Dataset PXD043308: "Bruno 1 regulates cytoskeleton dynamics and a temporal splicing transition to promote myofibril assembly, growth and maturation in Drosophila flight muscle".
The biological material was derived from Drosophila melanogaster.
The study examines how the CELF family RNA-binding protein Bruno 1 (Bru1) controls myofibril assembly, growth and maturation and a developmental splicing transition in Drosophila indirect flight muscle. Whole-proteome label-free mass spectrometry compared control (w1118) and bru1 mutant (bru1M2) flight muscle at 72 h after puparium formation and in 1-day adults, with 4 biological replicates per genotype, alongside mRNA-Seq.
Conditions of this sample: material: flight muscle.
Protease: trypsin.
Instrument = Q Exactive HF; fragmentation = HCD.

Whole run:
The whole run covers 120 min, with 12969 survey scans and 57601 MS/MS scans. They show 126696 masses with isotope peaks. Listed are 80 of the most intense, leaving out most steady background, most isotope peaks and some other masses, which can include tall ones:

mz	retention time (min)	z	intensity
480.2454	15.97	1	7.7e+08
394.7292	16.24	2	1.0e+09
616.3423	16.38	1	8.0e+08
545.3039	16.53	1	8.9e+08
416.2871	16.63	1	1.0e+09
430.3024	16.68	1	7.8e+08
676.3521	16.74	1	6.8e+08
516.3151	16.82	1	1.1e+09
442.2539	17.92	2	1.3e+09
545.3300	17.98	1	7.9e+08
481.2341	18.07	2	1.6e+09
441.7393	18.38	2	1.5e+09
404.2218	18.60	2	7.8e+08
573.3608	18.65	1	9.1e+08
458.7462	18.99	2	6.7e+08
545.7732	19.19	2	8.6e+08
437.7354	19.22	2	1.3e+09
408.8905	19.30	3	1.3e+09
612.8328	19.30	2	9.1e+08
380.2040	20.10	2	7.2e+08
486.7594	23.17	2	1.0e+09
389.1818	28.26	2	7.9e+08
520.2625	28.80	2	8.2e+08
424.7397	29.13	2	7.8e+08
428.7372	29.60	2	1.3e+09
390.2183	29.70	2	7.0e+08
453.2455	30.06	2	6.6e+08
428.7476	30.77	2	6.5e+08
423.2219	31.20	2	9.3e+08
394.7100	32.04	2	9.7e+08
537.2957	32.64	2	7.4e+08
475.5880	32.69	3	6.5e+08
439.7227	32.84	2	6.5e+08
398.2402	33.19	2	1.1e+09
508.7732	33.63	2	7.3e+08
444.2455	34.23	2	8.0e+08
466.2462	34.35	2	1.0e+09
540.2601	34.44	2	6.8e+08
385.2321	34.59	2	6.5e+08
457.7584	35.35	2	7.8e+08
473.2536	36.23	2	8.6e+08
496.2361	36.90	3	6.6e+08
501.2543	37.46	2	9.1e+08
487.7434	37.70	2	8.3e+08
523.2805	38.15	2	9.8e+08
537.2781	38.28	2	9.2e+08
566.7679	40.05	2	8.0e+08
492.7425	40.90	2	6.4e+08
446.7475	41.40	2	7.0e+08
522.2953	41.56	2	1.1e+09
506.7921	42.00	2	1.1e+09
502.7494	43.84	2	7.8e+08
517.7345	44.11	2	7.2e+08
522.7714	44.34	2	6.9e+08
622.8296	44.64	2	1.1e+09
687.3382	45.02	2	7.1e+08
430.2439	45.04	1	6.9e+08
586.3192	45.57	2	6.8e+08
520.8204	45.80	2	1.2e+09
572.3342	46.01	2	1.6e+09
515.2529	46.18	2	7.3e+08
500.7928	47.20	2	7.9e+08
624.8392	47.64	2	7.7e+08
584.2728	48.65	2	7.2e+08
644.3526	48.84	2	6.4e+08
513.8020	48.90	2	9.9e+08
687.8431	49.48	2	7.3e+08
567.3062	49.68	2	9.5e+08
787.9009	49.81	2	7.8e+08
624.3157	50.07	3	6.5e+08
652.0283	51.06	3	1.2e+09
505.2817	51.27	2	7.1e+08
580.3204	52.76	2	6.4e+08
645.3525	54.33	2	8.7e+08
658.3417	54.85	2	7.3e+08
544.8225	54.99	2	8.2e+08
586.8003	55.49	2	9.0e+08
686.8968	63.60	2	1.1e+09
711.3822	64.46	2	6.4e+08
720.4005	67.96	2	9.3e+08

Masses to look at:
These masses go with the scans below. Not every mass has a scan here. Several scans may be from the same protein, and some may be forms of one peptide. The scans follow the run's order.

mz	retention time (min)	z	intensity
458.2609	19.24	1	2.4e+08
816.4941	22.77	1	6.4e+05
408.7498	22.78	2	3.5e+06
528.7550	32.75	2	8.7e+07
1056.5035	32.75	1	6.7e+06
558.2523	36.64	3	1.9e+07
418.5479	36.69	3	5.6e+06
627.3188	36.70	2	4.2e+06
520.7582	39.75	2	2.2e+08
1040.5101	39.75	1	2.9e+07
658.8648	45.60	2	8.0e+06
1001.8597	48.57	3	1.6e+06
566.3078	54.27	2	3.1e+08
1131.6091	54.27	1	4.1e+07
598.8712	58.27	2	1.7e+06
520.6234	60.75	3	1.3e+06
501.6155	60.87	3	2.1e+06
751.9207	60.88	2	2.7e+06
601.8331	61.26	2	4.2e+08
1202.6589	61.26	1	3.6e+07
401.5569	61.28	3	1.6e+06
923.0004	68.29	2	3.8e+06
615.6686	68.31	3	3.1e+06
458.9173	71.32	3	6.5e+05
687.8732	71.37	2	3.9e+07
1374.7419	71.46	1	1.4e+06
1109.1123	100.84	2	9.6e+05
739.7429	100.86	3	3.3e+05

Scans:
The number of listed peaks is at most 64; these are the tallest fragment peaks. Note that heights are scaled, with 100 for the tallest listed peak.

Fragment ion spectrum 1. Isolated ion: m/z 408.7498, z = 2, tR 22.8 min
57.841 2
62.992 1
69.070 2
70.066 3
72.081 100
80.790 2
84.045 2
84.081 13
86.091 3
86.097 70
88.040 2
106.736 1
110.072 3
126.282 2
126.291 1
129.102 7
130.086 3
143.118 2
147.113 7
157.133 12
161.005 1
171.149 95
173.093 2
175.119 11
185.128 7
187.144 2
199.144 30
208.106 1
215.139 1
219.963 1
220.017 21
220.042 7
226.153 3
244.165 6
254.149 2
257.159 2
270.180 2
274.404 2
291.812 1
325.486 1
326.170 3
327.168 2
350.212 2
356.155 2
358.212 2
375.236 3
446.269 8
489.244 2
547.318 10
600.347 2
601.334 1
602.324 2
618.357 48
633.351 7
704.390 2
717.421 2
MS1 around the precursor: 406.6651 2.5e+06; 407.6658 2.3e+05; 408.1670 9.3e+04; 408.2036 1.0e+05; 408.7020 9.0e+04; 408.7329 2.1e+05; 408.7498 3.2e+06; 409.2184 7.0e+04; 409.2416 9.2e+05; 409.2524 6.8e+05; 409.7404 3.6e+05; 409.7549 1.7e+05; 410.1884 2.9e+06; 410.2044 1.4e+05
Ranking:
#1 VVATATVR - 99%
Marked peaks: Imm-V 72.081; a2 171.149; y6 618.357; b2 199.144; y1 175.119; y5 547.318; y4 446.269; y3 375.236; internal-AT 173.093; y3-NH3 358.212; b3 270.180; y7 717.421; y6-H2O 600.347; y7-H2O 2+ 350.212; y2-NH3 257.159; y6-NH3 601.334

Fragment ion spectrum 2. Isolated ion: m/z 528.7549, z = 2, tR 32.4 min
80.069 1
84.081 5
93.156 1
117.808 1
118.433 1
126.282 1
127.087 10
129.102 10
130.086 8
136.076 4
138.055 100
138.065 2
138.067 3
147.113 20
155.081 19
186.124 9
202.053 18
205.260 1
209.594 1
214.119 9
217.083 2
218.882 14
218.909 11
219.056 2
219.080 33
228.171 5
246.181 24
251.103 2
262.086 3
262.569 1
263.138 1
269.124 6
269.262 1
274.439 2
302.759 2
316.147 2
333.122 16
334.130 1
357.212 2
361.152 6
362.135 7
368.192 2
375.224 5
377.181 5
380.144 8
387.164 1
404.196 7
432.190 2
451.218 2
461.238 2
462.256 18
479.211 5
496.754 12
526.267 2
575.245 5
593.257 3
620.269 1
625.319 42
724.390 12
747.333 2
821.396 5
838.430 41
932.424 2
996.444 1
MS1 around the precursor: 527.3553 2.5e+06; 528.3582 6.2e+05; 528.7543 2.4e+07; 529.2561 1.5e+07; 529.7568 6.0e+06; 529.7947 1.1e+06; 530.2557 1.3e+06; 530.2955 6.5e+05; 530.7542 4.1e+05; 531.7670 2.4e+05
Ranking:
#1 AM[Oxidation]NVYSEVK - 99%
Marked peaks: y5 625.319; y7 838.430; b2 219.080; y2 246.181; y1 147.113; b2-CH4SO 155.081; y4 462.256; b3 333.122; y6 724.390; parent-CH4SO 2+ 496.754; y1-H2O 129.102; internal-NV-CO 186.124; internal-NV 214.119; y1-NH3 130.086; internal-YSE 380.144; a4 404.196; internal-YSE-H2O 362.135; internal-M[Oxidation]NV 361.152; b3-CH4SO 269.124; y3 375.224; internal-NVY 377.181; Imm-K-NH3 84.081; y7-NH3 821.396; y2-H2O 228.171; internal-VYSE 479.211; Imm-Y 136.076; internal-M[Oxidation]N 262.086; b4 432.190; b4-CH4SO 368.192; y3-H2O 357.212; internal-SEV 316.147; internal-YS 251.103; b7-CH4SO 747.333; internal-SE 217.083; internal-VY 263.138

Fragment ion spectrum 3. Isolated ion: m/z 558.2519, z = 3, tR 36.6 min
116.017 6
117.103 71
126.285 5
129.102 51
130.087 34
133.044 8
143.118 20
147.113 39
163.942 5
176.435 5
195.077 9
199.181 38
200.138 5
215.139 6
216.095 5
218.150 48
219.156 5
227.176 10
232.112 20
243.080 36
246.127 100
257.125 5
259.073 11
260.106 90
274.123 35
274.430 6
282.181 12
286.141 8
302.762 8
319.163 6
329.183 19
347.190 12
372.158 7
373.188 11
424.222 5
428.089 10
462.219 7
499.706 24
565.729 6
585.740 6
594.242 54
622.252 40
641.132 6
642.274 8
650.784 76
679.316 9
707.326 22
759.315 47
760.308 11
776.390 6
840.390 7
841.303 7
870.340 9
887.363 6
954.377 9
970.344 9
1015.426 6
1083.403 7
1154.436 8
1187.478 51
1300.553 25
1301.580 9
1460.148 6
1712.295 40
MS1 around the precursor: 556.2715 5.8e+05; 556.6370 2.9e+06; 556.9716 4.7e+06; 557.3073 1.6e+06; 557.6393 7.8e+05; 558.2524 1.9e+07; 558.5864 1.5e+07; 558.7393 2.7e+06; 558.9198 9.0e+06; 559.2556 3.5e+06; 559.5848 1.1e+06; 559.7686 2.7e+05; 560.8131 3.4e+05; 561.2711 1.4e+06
Ranking:
#1 VC[Carbamidomethyl]ILGDQQHC[Carbamidomethyl]DEAK - 99%
Marked peaks: internal-C[Carbamidomethyl]I-CO 246.127; b2 260.106; y11 2+ 650.784; y10 2+ 594.242; y10 1187.478; y1-H2O 129.102; y2 218.150; y6 759.315; y5 622.252; y1 147.113; internal-IL-CO 199.181; internal-C[Carbamidomethyl]I 274.123; y1-NH3 130.087; y11 1300.553; y8-NH3 2+ 499.706; y12 2+ 707.326; a2 232.112; y3-H2O 329.183; y3 347.190; b3 373.188; internal-IL 227.176; y7-NH3 870.340; internal-LGD 286.141; Imm-C(cam) 133.044; y11-NH3 2+ 642.274; y4 462.219; y9 2+ 565.729; y8 1015.426; y7 887.363; y2-H2O 200.138; y2 iso1 219.156; internal-QQ 257.125

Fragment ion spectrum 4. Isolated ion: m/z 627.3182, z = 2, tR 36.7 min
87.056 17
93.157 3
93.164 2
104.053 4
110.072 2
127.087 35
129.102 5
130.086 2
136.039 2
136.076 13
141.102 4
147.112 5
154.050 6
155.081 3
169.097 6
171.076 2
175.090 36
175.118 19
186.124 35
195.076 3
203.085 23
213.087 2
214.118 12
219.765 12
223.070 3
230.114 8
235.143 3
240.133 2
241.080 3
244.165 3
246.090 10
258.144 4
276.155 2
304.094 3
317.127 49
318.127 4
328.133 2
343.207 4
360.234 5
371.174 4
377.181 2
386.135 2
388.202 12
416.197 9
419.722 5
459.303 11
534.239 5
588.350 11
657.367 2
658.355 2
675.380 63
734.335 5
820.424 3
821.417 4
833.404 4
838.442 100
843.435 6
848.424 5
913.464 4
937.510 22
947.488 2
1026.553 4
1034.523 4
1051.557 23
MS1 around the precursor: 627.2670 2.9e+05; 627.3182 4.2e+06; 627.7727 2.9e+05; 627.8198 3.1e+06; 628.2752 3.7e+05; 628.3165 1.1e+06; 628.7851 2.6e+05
Ranking:
#1 AMNVYSEVK[Carbamidomethyl]R - 90%
Marked peaks: y6 838.442; y5 675.380; b3 317.127; a2 175.090; internal-NV-CO 186.124; y8 1051.557; b2 203.085; y7 937.510; y1 175.118; Imm-N 87.056; Imm-Y 136.076; a4 388.202; internal-NV 214.118; y4 588.350; y3 459.303; internal-MN 246.090; b4 416.197; y2 360.234; y6 2+ 419.722; y6-NH3 821.417; y8-NH3 1034.523; Imm-M 104.053; y2-NH3 343.207; y6-H2O 820.424; y5-NH3 658.355; y5-H2O 657.367; internal-NVY 377.181

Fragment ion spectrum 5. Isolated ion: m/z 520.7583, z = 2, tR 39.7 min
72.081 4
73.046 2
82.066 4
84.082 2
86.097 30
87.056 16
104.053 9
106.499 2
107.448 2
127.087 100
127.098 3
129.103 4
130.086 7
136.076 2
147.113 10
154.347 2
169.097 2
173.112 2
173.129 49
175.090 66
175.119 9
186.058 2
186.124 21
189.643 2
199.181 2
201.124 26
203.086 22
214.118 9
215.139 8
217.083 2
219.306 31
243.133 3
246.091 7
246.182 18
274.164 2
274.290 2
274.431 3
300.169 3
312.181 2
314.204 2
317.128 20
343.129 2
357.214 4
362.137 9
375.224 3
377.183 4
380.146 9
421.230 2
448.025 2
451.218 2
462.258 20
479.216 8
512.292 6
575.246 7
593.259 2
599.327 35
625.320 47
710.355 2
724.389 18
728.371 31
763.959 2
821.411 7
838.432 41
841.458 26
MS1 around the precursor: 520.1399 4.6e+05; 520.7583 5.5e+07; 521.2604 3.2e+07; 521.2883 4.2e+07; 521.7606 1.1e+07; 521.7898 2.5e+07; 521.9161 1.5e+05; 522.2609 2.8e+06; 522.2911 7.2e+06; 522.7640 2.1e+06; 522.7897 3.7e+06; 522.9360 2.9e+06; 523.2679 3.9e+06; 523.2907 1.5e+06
Relative to scan 2, the neutral mass is about 15.99 Da lighter. Recurring here: scan 2's y1, y2, y3, y4, y5, y6 and y7. Shifted by that mass: scan 2's b2 to 203.086, b3 to 317.128.
Ranking:
#1 AMNVYSEVK - 99%
Marked peaks: a2 175.090; y5 625.320; y7 838.432; b2 203.086; b3 317.128; y4 462.258; y6 724.389; y2 246.182; Imm-N 87.056; y1 147.113; Imm-M 104.053; internal-YSE-H2O 362.137; internal-YSE 380.146; internal-VYSE 479.216; y1-NH3 130.086; y7-NH3 821.411; y1-H2O 129.103; internal-NVY 377.183; y3-H2O 357.214; Imm-V 72.081; y3 375.224; Imm-K-NH3 84.082; Imm-Y 136.076

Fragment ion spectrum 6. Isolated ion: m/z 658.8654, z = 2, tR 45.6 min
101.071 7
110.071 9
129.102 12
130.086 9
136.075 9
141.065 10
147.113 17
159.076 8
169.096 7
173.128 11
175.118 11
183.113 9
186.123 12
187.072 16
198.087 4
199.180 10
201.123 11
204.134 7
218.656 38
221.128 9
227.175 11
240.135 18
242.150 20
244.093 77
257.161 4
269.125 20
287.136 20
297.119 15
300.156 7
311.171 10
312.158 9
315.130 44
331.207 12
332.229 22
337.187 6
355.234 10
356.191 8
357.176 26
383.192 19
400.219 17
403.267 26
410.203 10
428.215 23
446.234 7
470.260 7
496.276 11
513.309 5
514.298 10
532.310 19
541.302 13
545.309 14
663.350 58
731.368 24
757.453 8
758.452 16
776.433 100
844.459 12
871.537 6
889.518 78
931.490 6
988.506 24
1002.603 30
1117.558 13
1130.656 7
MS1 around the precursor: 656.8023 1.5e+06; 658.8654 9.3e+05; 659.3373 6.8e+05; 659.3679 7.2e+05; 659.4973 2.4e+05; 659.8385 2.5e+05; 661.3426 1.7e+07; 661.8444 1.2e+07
Ranking:
#1 ADGALLLMEAK[Carbamidomethyl]K - 75%
Marked peaks: y6 776.433; y7 889.518; b3 244.093; y5 663.350; b4 315.130; y8 1002.603; y3 403.267; internal-DGAL 357.176; b5 428.215; y2 332.229; a4 287.136; internal-GAL 242.150; y4 532.310; y1 147.113; a5 400.219; b2 187.072; b4-H2O 297.119; b6 541.302; y1-H2O 129.102; internal-LL 227.175; b5-H2O 410.203; internal-LL-CO 199.180; y4-H2O 514.298; internal-GALL 355.234; y1-NH3 130.086; a2 159.076; y10 1130.656; internal-AK[Carbamidomethyl] 257.161

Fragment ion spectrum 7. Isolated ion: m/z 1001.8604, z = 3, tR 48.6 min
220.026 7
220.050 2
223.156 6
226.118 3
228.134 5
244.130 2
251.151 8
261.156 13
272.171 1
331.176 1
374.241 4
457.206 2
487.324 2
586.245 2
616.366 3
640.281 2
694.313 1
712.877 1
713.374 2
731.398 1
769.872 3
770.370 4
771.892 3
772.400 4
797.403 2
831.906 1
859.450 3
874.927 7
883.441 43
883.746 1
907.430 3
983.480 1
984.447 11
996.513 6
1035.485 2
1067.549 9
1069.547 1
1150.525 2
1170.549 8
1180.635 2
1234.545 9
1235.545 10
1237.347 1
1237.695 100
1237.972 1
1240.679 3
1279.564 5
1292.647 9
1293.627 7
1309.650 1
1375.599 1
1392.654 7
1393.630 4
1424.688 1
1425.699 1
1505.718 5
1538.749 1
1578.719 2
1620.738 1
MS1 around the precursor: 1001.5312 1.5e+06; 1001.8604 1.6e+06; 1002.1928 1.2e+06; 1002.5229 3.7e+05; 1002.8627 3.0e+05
Ranking: unassigned

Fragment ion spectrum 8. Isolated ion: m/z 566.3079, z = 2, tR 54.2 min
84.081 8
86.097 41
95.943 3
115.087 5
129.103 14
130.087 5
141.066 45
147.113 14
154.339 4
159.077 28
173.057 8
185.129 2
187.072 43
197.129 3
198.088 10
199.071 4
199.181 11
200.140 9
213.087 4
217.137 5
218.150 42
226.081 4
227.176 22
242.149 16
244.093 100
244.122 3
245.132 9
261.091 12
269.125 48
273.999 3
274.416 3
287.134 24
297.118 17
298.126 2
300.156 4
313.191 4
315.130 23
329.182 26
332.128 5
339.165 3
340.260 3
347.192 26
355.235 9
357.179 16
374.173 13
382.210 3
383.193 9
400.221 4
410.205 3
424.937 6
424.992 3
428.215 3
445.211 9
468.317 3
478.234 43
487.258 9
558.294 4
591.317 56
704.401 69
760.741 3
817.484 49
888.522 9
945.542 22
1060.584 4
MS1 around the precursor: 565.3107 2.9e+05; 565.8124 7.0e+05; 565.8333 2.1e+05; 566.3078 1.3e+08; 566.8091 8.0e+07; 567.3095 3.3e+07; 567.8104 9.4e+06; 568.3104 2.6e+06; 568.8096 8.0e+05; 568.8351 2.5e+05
Ranking:
#1 ADGALLLMEAK - 99%
Marked peaks: b3 244.093; y6 704.401; y5 591.317; y7 817.484; y4 478.234; b2 187.072; y2 218.150; Imm-L/I 86.097; a2 159.077; y3-H2O 329.182; y3 347.192; a4 287.134; b4 315.130; internal-LL 227.176; y9 945.542; b4-H2O 297.118; internal-DGAL 357.179; internal-GAL 242.149; y1-H2O 129.103; y1 147.113; internal-LME 374.173; internal-ME 261.091; internal-LL-CO 199.181; internal-LM 245.132; internal-GALL 355.235; internal-LMEA 445.211; y8 888.522; internal-LLME 487.258; y2-H2O 200.140; Imm-K-NH3 84.081; internal-DG 173.057; internal-LM-CO 217.137; internal-MEA 332.128; y1-NH3 130.087; a5 400.221; b3-H2O 226.081; internal-LLL 340.260; b5-H2O 410.205; b5 428.215; internal-AL 185.129

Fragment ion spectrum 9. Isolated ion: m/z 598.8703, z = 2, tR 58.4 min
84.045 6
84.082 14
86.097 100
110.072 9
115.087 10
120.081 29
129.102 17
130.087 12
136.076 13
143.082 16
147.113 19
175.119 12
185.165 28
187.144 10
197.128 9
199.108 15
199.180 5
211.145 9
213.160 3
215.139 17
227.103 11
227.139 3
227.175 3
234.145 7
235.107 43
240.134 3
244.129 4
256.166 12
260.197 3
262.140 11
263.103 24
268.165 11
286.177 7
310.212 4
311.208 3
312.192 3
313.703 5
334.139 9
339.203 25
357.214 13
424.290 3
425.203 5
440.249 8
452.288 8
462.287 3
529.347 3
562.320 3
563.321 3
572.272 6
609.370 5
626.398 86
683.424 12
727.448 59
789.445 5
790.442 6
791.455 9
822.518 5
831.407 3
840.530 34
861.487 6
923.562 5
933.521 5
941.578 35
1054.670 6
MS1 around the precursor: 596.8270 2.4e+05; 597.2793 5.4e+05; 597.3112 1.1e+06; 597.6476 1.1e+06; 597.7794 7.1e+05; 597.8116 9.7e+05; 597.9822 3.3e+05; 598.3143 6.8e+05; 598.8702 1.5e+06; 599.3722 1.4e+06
Ranking:
#1 AALTLTPAAVLR - 99%
Marked peaks: Imm-L/I 86.097; y6 626.398; y7 727.448; y9 941.578; y8 840.530; internal-VL-CO 185.165; b4-H2O 339.203; internal-LT 215.139; b2 143.082; internal-TP 199.108; b4 357.214; b3 256.166; y1 175.119; internal-ALT-H2O 268.165; a2 115.087; internal-LT-CO 187.144; internal-LT-H2O 197.128; b5-H2O 452.288; internal-ALT 286.177; y10 1054.670; y9-H2O 923.562; y8-H2O 822.518; y6-NH3 609.370; y6 2+ 313.703; internal-VL 213.160; internal-PAA 240.134; y9-H2O 2+ 462.287; internal-LTP 312.192; y5 529.347

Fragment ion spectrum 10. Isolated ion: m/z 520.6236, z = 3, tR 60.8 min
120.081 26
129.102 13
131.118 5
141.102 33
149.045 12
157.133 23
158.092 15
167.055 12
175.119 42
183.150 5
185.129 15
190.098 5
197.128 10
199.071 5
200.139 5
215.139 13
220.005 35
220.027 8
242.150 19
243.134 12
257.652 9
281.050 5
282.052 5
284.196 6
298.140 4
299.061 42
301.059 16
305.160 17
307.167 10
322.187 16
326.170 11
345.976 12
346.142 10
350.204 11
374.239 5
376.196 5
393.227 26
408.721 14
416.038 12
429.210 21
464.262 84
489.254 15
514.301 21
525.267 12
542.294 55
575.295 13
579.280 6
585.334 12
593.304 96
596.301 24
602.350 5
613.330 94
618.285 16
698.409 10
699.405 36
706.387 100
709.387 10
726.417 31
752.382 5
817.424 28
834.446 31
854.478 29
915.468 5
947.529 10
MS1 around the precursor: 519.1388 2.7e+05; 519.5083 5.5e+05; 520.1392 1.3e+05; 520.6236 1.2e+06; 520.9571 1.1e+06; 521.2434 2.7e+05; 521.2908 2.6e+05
Ranking:
#1 [Carbamidomethyl]-KENIALQLEAAFR - 35%
#2 KE[Carbamidomethyl]NIALQLEAAFR - 25%
#3 K[Carbamidomethyl]ENIALQLEAAFR - 10%
The doubt is over which residue is modified.
Marked peaks (top candidate): y6 706.387; y5 593.304; b5 613.330; y4 464.262; b4 542.294; y1 175.119; b6 726.417; y7 834.446; b7 854.478; y7-NH3 817.424; y3 393.227; Imm-F 120.081; b5-NH3 596.301; internal-IA-CO 157.133; a4 514.301; b3 429.210; internal-LQ 242.150; y2-NH3 305.160; y2 322.187; internal-IA 185.129; y1-NH3 158.092; y7-H2O 2+ 408.721; y5-H2O 575.295; internal-LE-CO 215.139; b4-NH3 525.267; a5 585.334; internal-LE 243.134; b5 2+ 307.167; y8 947.529; b6-NH3 709.387; y3-NH3 376.196; b2-NH3 298.140

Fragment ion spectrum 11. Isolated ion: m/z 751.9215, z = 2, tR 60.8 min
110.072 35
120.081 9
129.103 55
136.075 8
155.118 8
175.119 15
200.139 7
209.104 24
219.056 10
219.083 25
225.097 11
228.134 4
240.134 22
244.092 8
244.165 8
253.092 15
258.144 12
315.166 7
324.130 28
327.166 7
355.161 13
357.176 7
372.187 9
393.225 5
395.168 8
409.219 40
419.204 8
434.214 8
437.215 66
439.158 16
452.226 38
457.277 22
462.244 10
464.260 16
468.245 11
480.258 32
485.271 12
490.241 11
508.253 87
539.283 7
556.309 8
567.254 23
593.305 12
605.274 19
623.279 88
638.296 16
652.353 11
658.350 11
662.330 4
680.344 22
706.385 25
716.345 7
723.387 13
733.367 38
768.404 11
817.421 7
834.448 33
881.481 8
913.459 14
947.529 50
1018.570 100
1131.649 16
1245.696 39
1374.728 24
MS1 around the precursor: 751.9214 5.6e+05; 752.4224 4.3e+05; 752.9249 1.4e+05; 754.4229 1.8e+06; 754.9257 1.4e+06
Ranking:
#1 KENIALQLEAAFR - 99%
Marked peaks: y9 1018.570; y8 947.529; y7-NH3 2+ 409.219; y11 1245.696; y7 834.448; y6 706.385; y12 1374.728; a4 457.277; b2-H2O 240.134; y4 464.260; y10 1131.649; y1 175.119; b3-NH3 355.161; b4 485.271; b2 258.144; y5 593.305; b4-NH3 468.245; b3 372.187; Imm-F 120.081; b5 556.309; internal-ENI 357.176; y7-NH3 817.421; b5-NH3 539.283; y3 393.225

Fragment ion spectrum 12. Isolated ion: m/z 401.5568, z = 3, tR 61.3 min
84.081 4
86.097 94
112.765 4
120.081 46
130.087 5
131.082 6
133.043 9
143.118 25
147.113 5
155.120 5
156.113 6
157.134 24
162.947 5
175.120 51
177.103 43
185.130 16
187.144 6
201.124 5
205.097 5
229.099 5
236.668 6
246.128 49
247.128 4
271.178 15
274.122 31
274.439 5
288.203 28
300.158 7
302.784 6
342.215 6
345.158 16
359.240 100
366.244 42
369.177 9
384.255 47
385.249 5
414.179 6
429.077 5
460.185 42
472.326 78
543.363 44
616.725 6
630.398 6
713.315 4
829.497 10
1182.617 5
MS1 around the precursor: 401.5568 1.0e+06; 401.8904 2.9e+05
Ranking:
#1 C[Carbamidomethyl]IADLSALALR - 99%
Marked peaks: y3 359.240; Imm-L/I 86.097; y4 472.326; y1 175.120; a2 246.128; y5 543.363; b4 460.185; b2 274.122; y2 288.203; internal-IA-CO 157.134; b3 345.158; internal-IA 185.130; y2-NH3 271.178; a1 133.043; internal-IAD 300.158; y6 630.398; y3-NH3 342.215; y4 2+ 236.668; internal-LS 201.124

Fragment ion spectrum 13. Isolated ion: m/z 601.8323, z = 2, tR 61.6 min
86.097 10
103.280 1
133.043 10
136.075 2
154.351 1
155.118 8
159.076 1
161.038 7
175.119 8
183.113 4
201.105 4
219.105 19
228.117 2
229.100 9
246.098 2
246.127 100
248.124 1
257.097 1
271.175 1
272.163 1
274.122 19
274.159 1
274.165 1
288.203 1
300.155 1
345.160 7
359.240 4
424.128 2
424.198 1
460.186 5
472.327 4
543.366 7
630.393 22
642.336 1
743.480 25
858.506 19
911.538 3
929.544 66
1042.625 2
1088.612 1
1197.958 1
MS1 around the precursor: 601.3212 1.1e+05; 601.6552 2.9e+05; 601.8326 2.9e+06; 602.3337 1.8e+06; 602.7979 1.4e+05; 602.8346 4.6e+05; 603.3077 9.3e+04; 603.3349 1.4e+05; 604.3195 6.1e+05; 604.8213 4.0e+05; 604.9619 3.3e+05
The same neutral mass as scan 12, in a different charge state and at about the same time. The peaks in common include scan 12's b3, b4, y1, y2, y3, y4, y5 and y6.
Ranking:
#1 C[Carbamidomethyl]IADLSALALR - 99%
Marked peaks: a2 246.127; y9 929.544; y7 743.480; y6 630.393; b2 274.122; y8 858.506; Imm-L/I 86.097; a1 133.043; y1 175.119; b3 345.160; y5 543.366; b4 460.186; y3 359.240; y4 472.327; y9-H2O 911.538; y10 1042.625; y2 288.203; y2-NH3 271.175; internal-IAD 300.155; internal-SA 159.076; internal-LSA 272.163

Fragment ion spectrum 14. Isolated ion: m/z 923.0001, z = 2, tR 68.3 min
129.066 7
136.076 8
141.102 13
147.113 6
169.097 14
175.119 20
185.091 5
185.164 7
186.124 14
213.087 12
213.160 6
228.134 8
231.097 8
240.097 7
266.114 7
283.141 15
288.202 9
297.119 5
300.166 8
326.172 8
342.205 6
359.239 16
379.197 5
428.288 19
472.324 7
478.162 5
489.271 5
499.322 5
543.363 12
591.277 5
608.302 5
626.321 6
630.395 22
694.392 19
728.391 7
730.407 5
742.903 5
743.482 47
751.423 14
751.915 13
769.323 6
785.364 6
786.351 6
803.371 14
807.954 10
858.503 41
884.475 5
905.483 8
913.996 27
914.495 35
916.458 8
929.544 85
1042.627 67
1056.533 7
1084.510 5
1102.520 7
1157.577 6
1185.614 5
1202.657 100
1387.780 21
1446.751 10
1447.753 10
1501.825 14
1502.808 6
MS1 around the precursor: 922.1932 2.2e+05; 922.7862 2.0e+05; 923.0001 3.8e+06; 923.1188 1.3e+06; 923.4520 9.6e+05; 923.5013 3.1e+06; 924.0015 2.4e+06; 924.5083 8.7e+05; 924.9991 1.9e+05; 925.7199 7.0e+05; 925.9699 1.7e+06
Relative to scan 13, this peptide measures about 642.34 Da heavier. The peaks in common include that scan's y3, y4, y5, y6, y7, y8, y9 and y10. Shifted by that mass: scan 13's b2 to 916.458 (b7 here), b4 to 1102.520 (b9 here).
Ranking:
#1 ETLNK[Carbamidomethyl]C[Carbamidomethyl]IADLSALALR - 90%
Marked peaks: y11 1202.657; y9 929.544; y10 1042.627; y7 743.482; y8 858.503; parent-NH3 2+ 914.495; parent-H2O 2+ 913.996; y6 630.395; y12 1387.780; y1 175.119; y12 2+ 694.392; y3 359.239; b6 803.371; y13 1501.825; y5 543.363; b2-H2O 213.087; y14 2+ 807.954; y2 288.202; b3-H2O 326.172; b2 231.097; internal-NK[Carbamidomethyl] 300.166; internal-LN 228.134; b7 916.458; y4 472.324; b9 1102.520; b6-H2O 785.364; b6-NH3 786.351; b5-NH3 626.321; b10 2+ 608.302; b9-H2O 1084.510; y13-NH3 2+ 742.903

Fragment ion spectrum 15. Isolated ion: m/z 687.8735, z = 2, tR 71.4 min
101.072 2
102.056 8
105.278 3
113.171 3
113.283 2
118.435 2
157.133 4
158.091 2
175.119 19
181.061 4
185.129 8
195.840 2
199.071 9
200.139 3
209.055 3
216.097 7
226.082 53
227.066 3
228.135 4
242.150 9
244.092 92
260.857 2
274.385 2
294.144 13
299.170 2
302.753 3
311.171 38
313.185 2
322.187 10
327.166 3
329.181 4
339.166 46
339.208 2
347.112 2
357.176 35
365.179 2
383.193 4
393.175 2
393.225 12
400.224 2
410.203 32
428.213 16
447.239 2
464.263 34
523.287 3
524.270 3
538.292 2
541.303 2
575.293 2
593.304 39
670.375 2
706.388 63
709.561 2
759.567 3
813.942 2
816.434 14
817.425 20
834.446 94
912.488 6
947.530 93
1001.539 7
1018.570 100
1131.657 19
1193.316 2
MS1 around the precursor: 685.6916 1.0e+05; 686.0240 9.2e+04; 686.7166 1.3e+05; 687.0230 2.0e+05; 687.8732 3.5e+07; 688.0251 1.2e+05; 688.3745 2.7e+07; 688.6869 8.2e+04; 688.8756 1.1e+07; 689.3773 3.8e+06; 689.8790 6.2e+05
Compared with scan 11, this peptide measures about 128.10 Da lighter. The peaks in common include that scan's y3, y4, y5, y6, y7, y8, y9 and y10. Moved by the same mass: scan 11's b3 to 244.092 (b2 here), b4 to 357.176 (b3 here), b5 to 428.213 (b4 here).
Ranking:
#1 ENIALQLEAAFR - 99%
Marked peaks: y9 1018.570; y7 834.446; y8 947.530; b2 244.092; y6 706.388; b2-H2O 226.082; b3-H2O 339.166; y5 593.304; b3 357.176; y4 464.263; b4-H2O 410.203; y7-NH3 817.425; y1 175.119; y10 1131.657; b4 428.213; y7-H2O 816.434; y3 393.225; y2 322.187; internal-LQ 242.150; internal-IA 185.129; a1 102.056; y9-NH3 1001.539; a2 216.097; internal-IA-CO 157.133; internal-NI 228.135; a3 329.181; b5-H2O 523.287; b2-NH3 227.066; b5-NH3 524.270; internal-NI-CO 200.139; b5 541.303; y4-NH3 447.239; y1-NH3 158.091; internal-NIA 299.170; internal-ALQ 313.185; y5-H2O 575.293; Imm-Q 101.072

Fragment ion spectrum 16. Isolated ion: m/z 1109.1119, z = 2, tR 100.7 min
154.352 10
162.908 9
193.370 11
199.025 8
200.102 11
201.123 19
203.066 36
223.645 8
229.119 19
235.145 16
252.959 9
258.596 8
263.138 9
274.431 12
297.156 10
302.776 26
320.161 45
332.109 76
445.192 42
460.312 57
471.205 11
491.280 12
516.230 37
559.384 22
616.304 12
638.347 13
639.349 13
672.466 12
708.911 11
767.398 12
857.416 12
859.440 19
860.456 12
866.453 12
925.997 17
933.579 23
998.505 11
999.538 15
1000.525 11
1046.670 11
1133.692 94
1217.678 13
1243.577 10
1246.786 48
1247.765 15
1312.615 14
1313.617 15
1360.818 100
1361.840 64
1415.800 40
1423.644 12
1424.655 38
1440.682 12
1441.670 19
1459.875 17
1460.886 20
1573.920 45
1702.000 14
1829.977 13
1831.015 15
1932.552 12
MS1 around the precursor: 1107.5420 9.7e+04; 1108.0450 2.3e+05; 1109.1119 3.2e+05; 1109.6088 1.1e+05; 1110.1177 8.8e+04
Ranking:
#1 SDELAQNVNLSINFLVSLLK - 99%
Marked peaks: y12 1360.818; y10 1133.692; b3 332.109; y4 460.312; y11 1246.786; y14 1573.920; b4 445.192; b5 516.230; b2 203.066; y8 933.579; y5 559.384; y13 iso1 1460.886; internal-LS 201.123; y13 1459.875; y15 1702.000; y6 672.466; y9 1046.670; internal-AQ 200.102

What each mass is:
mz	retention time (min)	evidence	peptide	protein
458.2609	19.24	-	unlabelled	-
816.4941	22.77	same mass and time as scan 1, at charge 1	VVATATVR	MagR
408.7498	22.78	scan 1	VVATATVR	MagR
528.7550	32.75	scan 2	AM[Oxidation]NVYSEVK	ATPsynB
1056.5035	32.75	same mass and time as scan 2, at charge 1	AM[Oxidation]NVYSEVK	ATPsynB
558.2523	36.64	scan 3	VC[Carbamidomethyl]ILGDQQHC[Carbamidomethyl]DEAK	RpL10Ab
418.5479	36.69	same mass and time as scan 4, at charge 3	AMNVYSEVK[Carbamidomethyl]R	ATPsynB
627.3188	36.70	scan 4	AMNVYSEVK[Carbamidomethyl]R	ATPsynB
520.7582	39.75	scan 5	AMNVYSEVK	ATPsynB
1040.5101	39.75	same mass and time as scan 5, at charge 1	AMNVYSEVK	ATPsynB
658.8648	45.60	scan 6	ADGALLLMEAK[Carbamidomethyl]K (uncertain)	ATPsynB, if the peptide is right
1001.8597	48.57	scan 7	unlabelled	-
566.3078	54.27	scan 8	ADGALLLMEAK	ATPsynB
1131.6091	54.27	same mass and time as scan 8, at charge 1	ADGALLLMEAK	ATPsynB
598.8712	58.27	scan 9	AALTLTPAAVLR	MagR
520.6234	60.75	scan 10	[Carbamidomethyl]-KENIALQLEAAFR (only a guess)	ATPsynB, if the peptide is right
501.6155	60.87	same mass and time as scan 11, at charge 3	KENIALQLEAAFR	ATPsynB
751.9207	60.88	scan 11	KENIALQLEAAFR	ATPsynB
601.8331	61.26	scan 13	C[Carbamidomethyl]IADLSALALR	ATPsynB
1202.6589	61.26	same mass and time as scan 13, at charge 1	C[Carbamidomethyl]IADLSALALR	ATPsynB
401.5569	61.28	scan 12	C[Carbamidomethyl]IADLSALALR	ATPsynB
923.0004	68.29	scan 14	ETLNK[Carbamidomethyl]C[Carbamidomethyl]IADLSALALR	ATPsynB
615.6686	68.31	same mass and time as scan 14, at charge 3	ETLNK[Carbamidomethyl]C[Carbamidomethyl]IADLSALALR	ATPsynB
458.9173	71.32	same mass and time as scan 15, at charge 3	ENIALQLEAAFR	ATPsynB
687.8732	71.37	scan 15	ENIALQLEAAFR	ATPsynB
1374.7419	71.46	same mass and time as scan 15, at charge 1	ENIALQLEAAFR	ATPsynB
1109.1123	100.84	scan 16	SDELAQNVNLSINFLVSLLK	RpL10Ab
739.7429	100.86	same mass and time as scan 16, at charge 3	SDELAQNVNLSINFLVSLLK	RpL10Ab

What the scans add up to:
- Scans 1 and 9: 2 peptides of Iron-sulfur cluster assembly 1 homolog, mitochondrial (MagR, Q8T3X9). These scans cover residues 5-12 and 24-35 of its 130 residues.
- Scans 2, 4, 5, 8, 11, 12, 13, 14 and 15: 7 peptides of ATP synthase subunit b, mitochondrial (ATPsynB, Q94516). These scans cover residues 150-173, 176-185 and 224-239 of its 243 residues. Scans 6 and 10 may belong here too.
- Scans 3 and 16: 2 peptides of Large ribosomal subunit protein uL1 (RpL10Ab, Q9VTP4). These scans cover residues 65-78 and 176-195 of its 217 residues.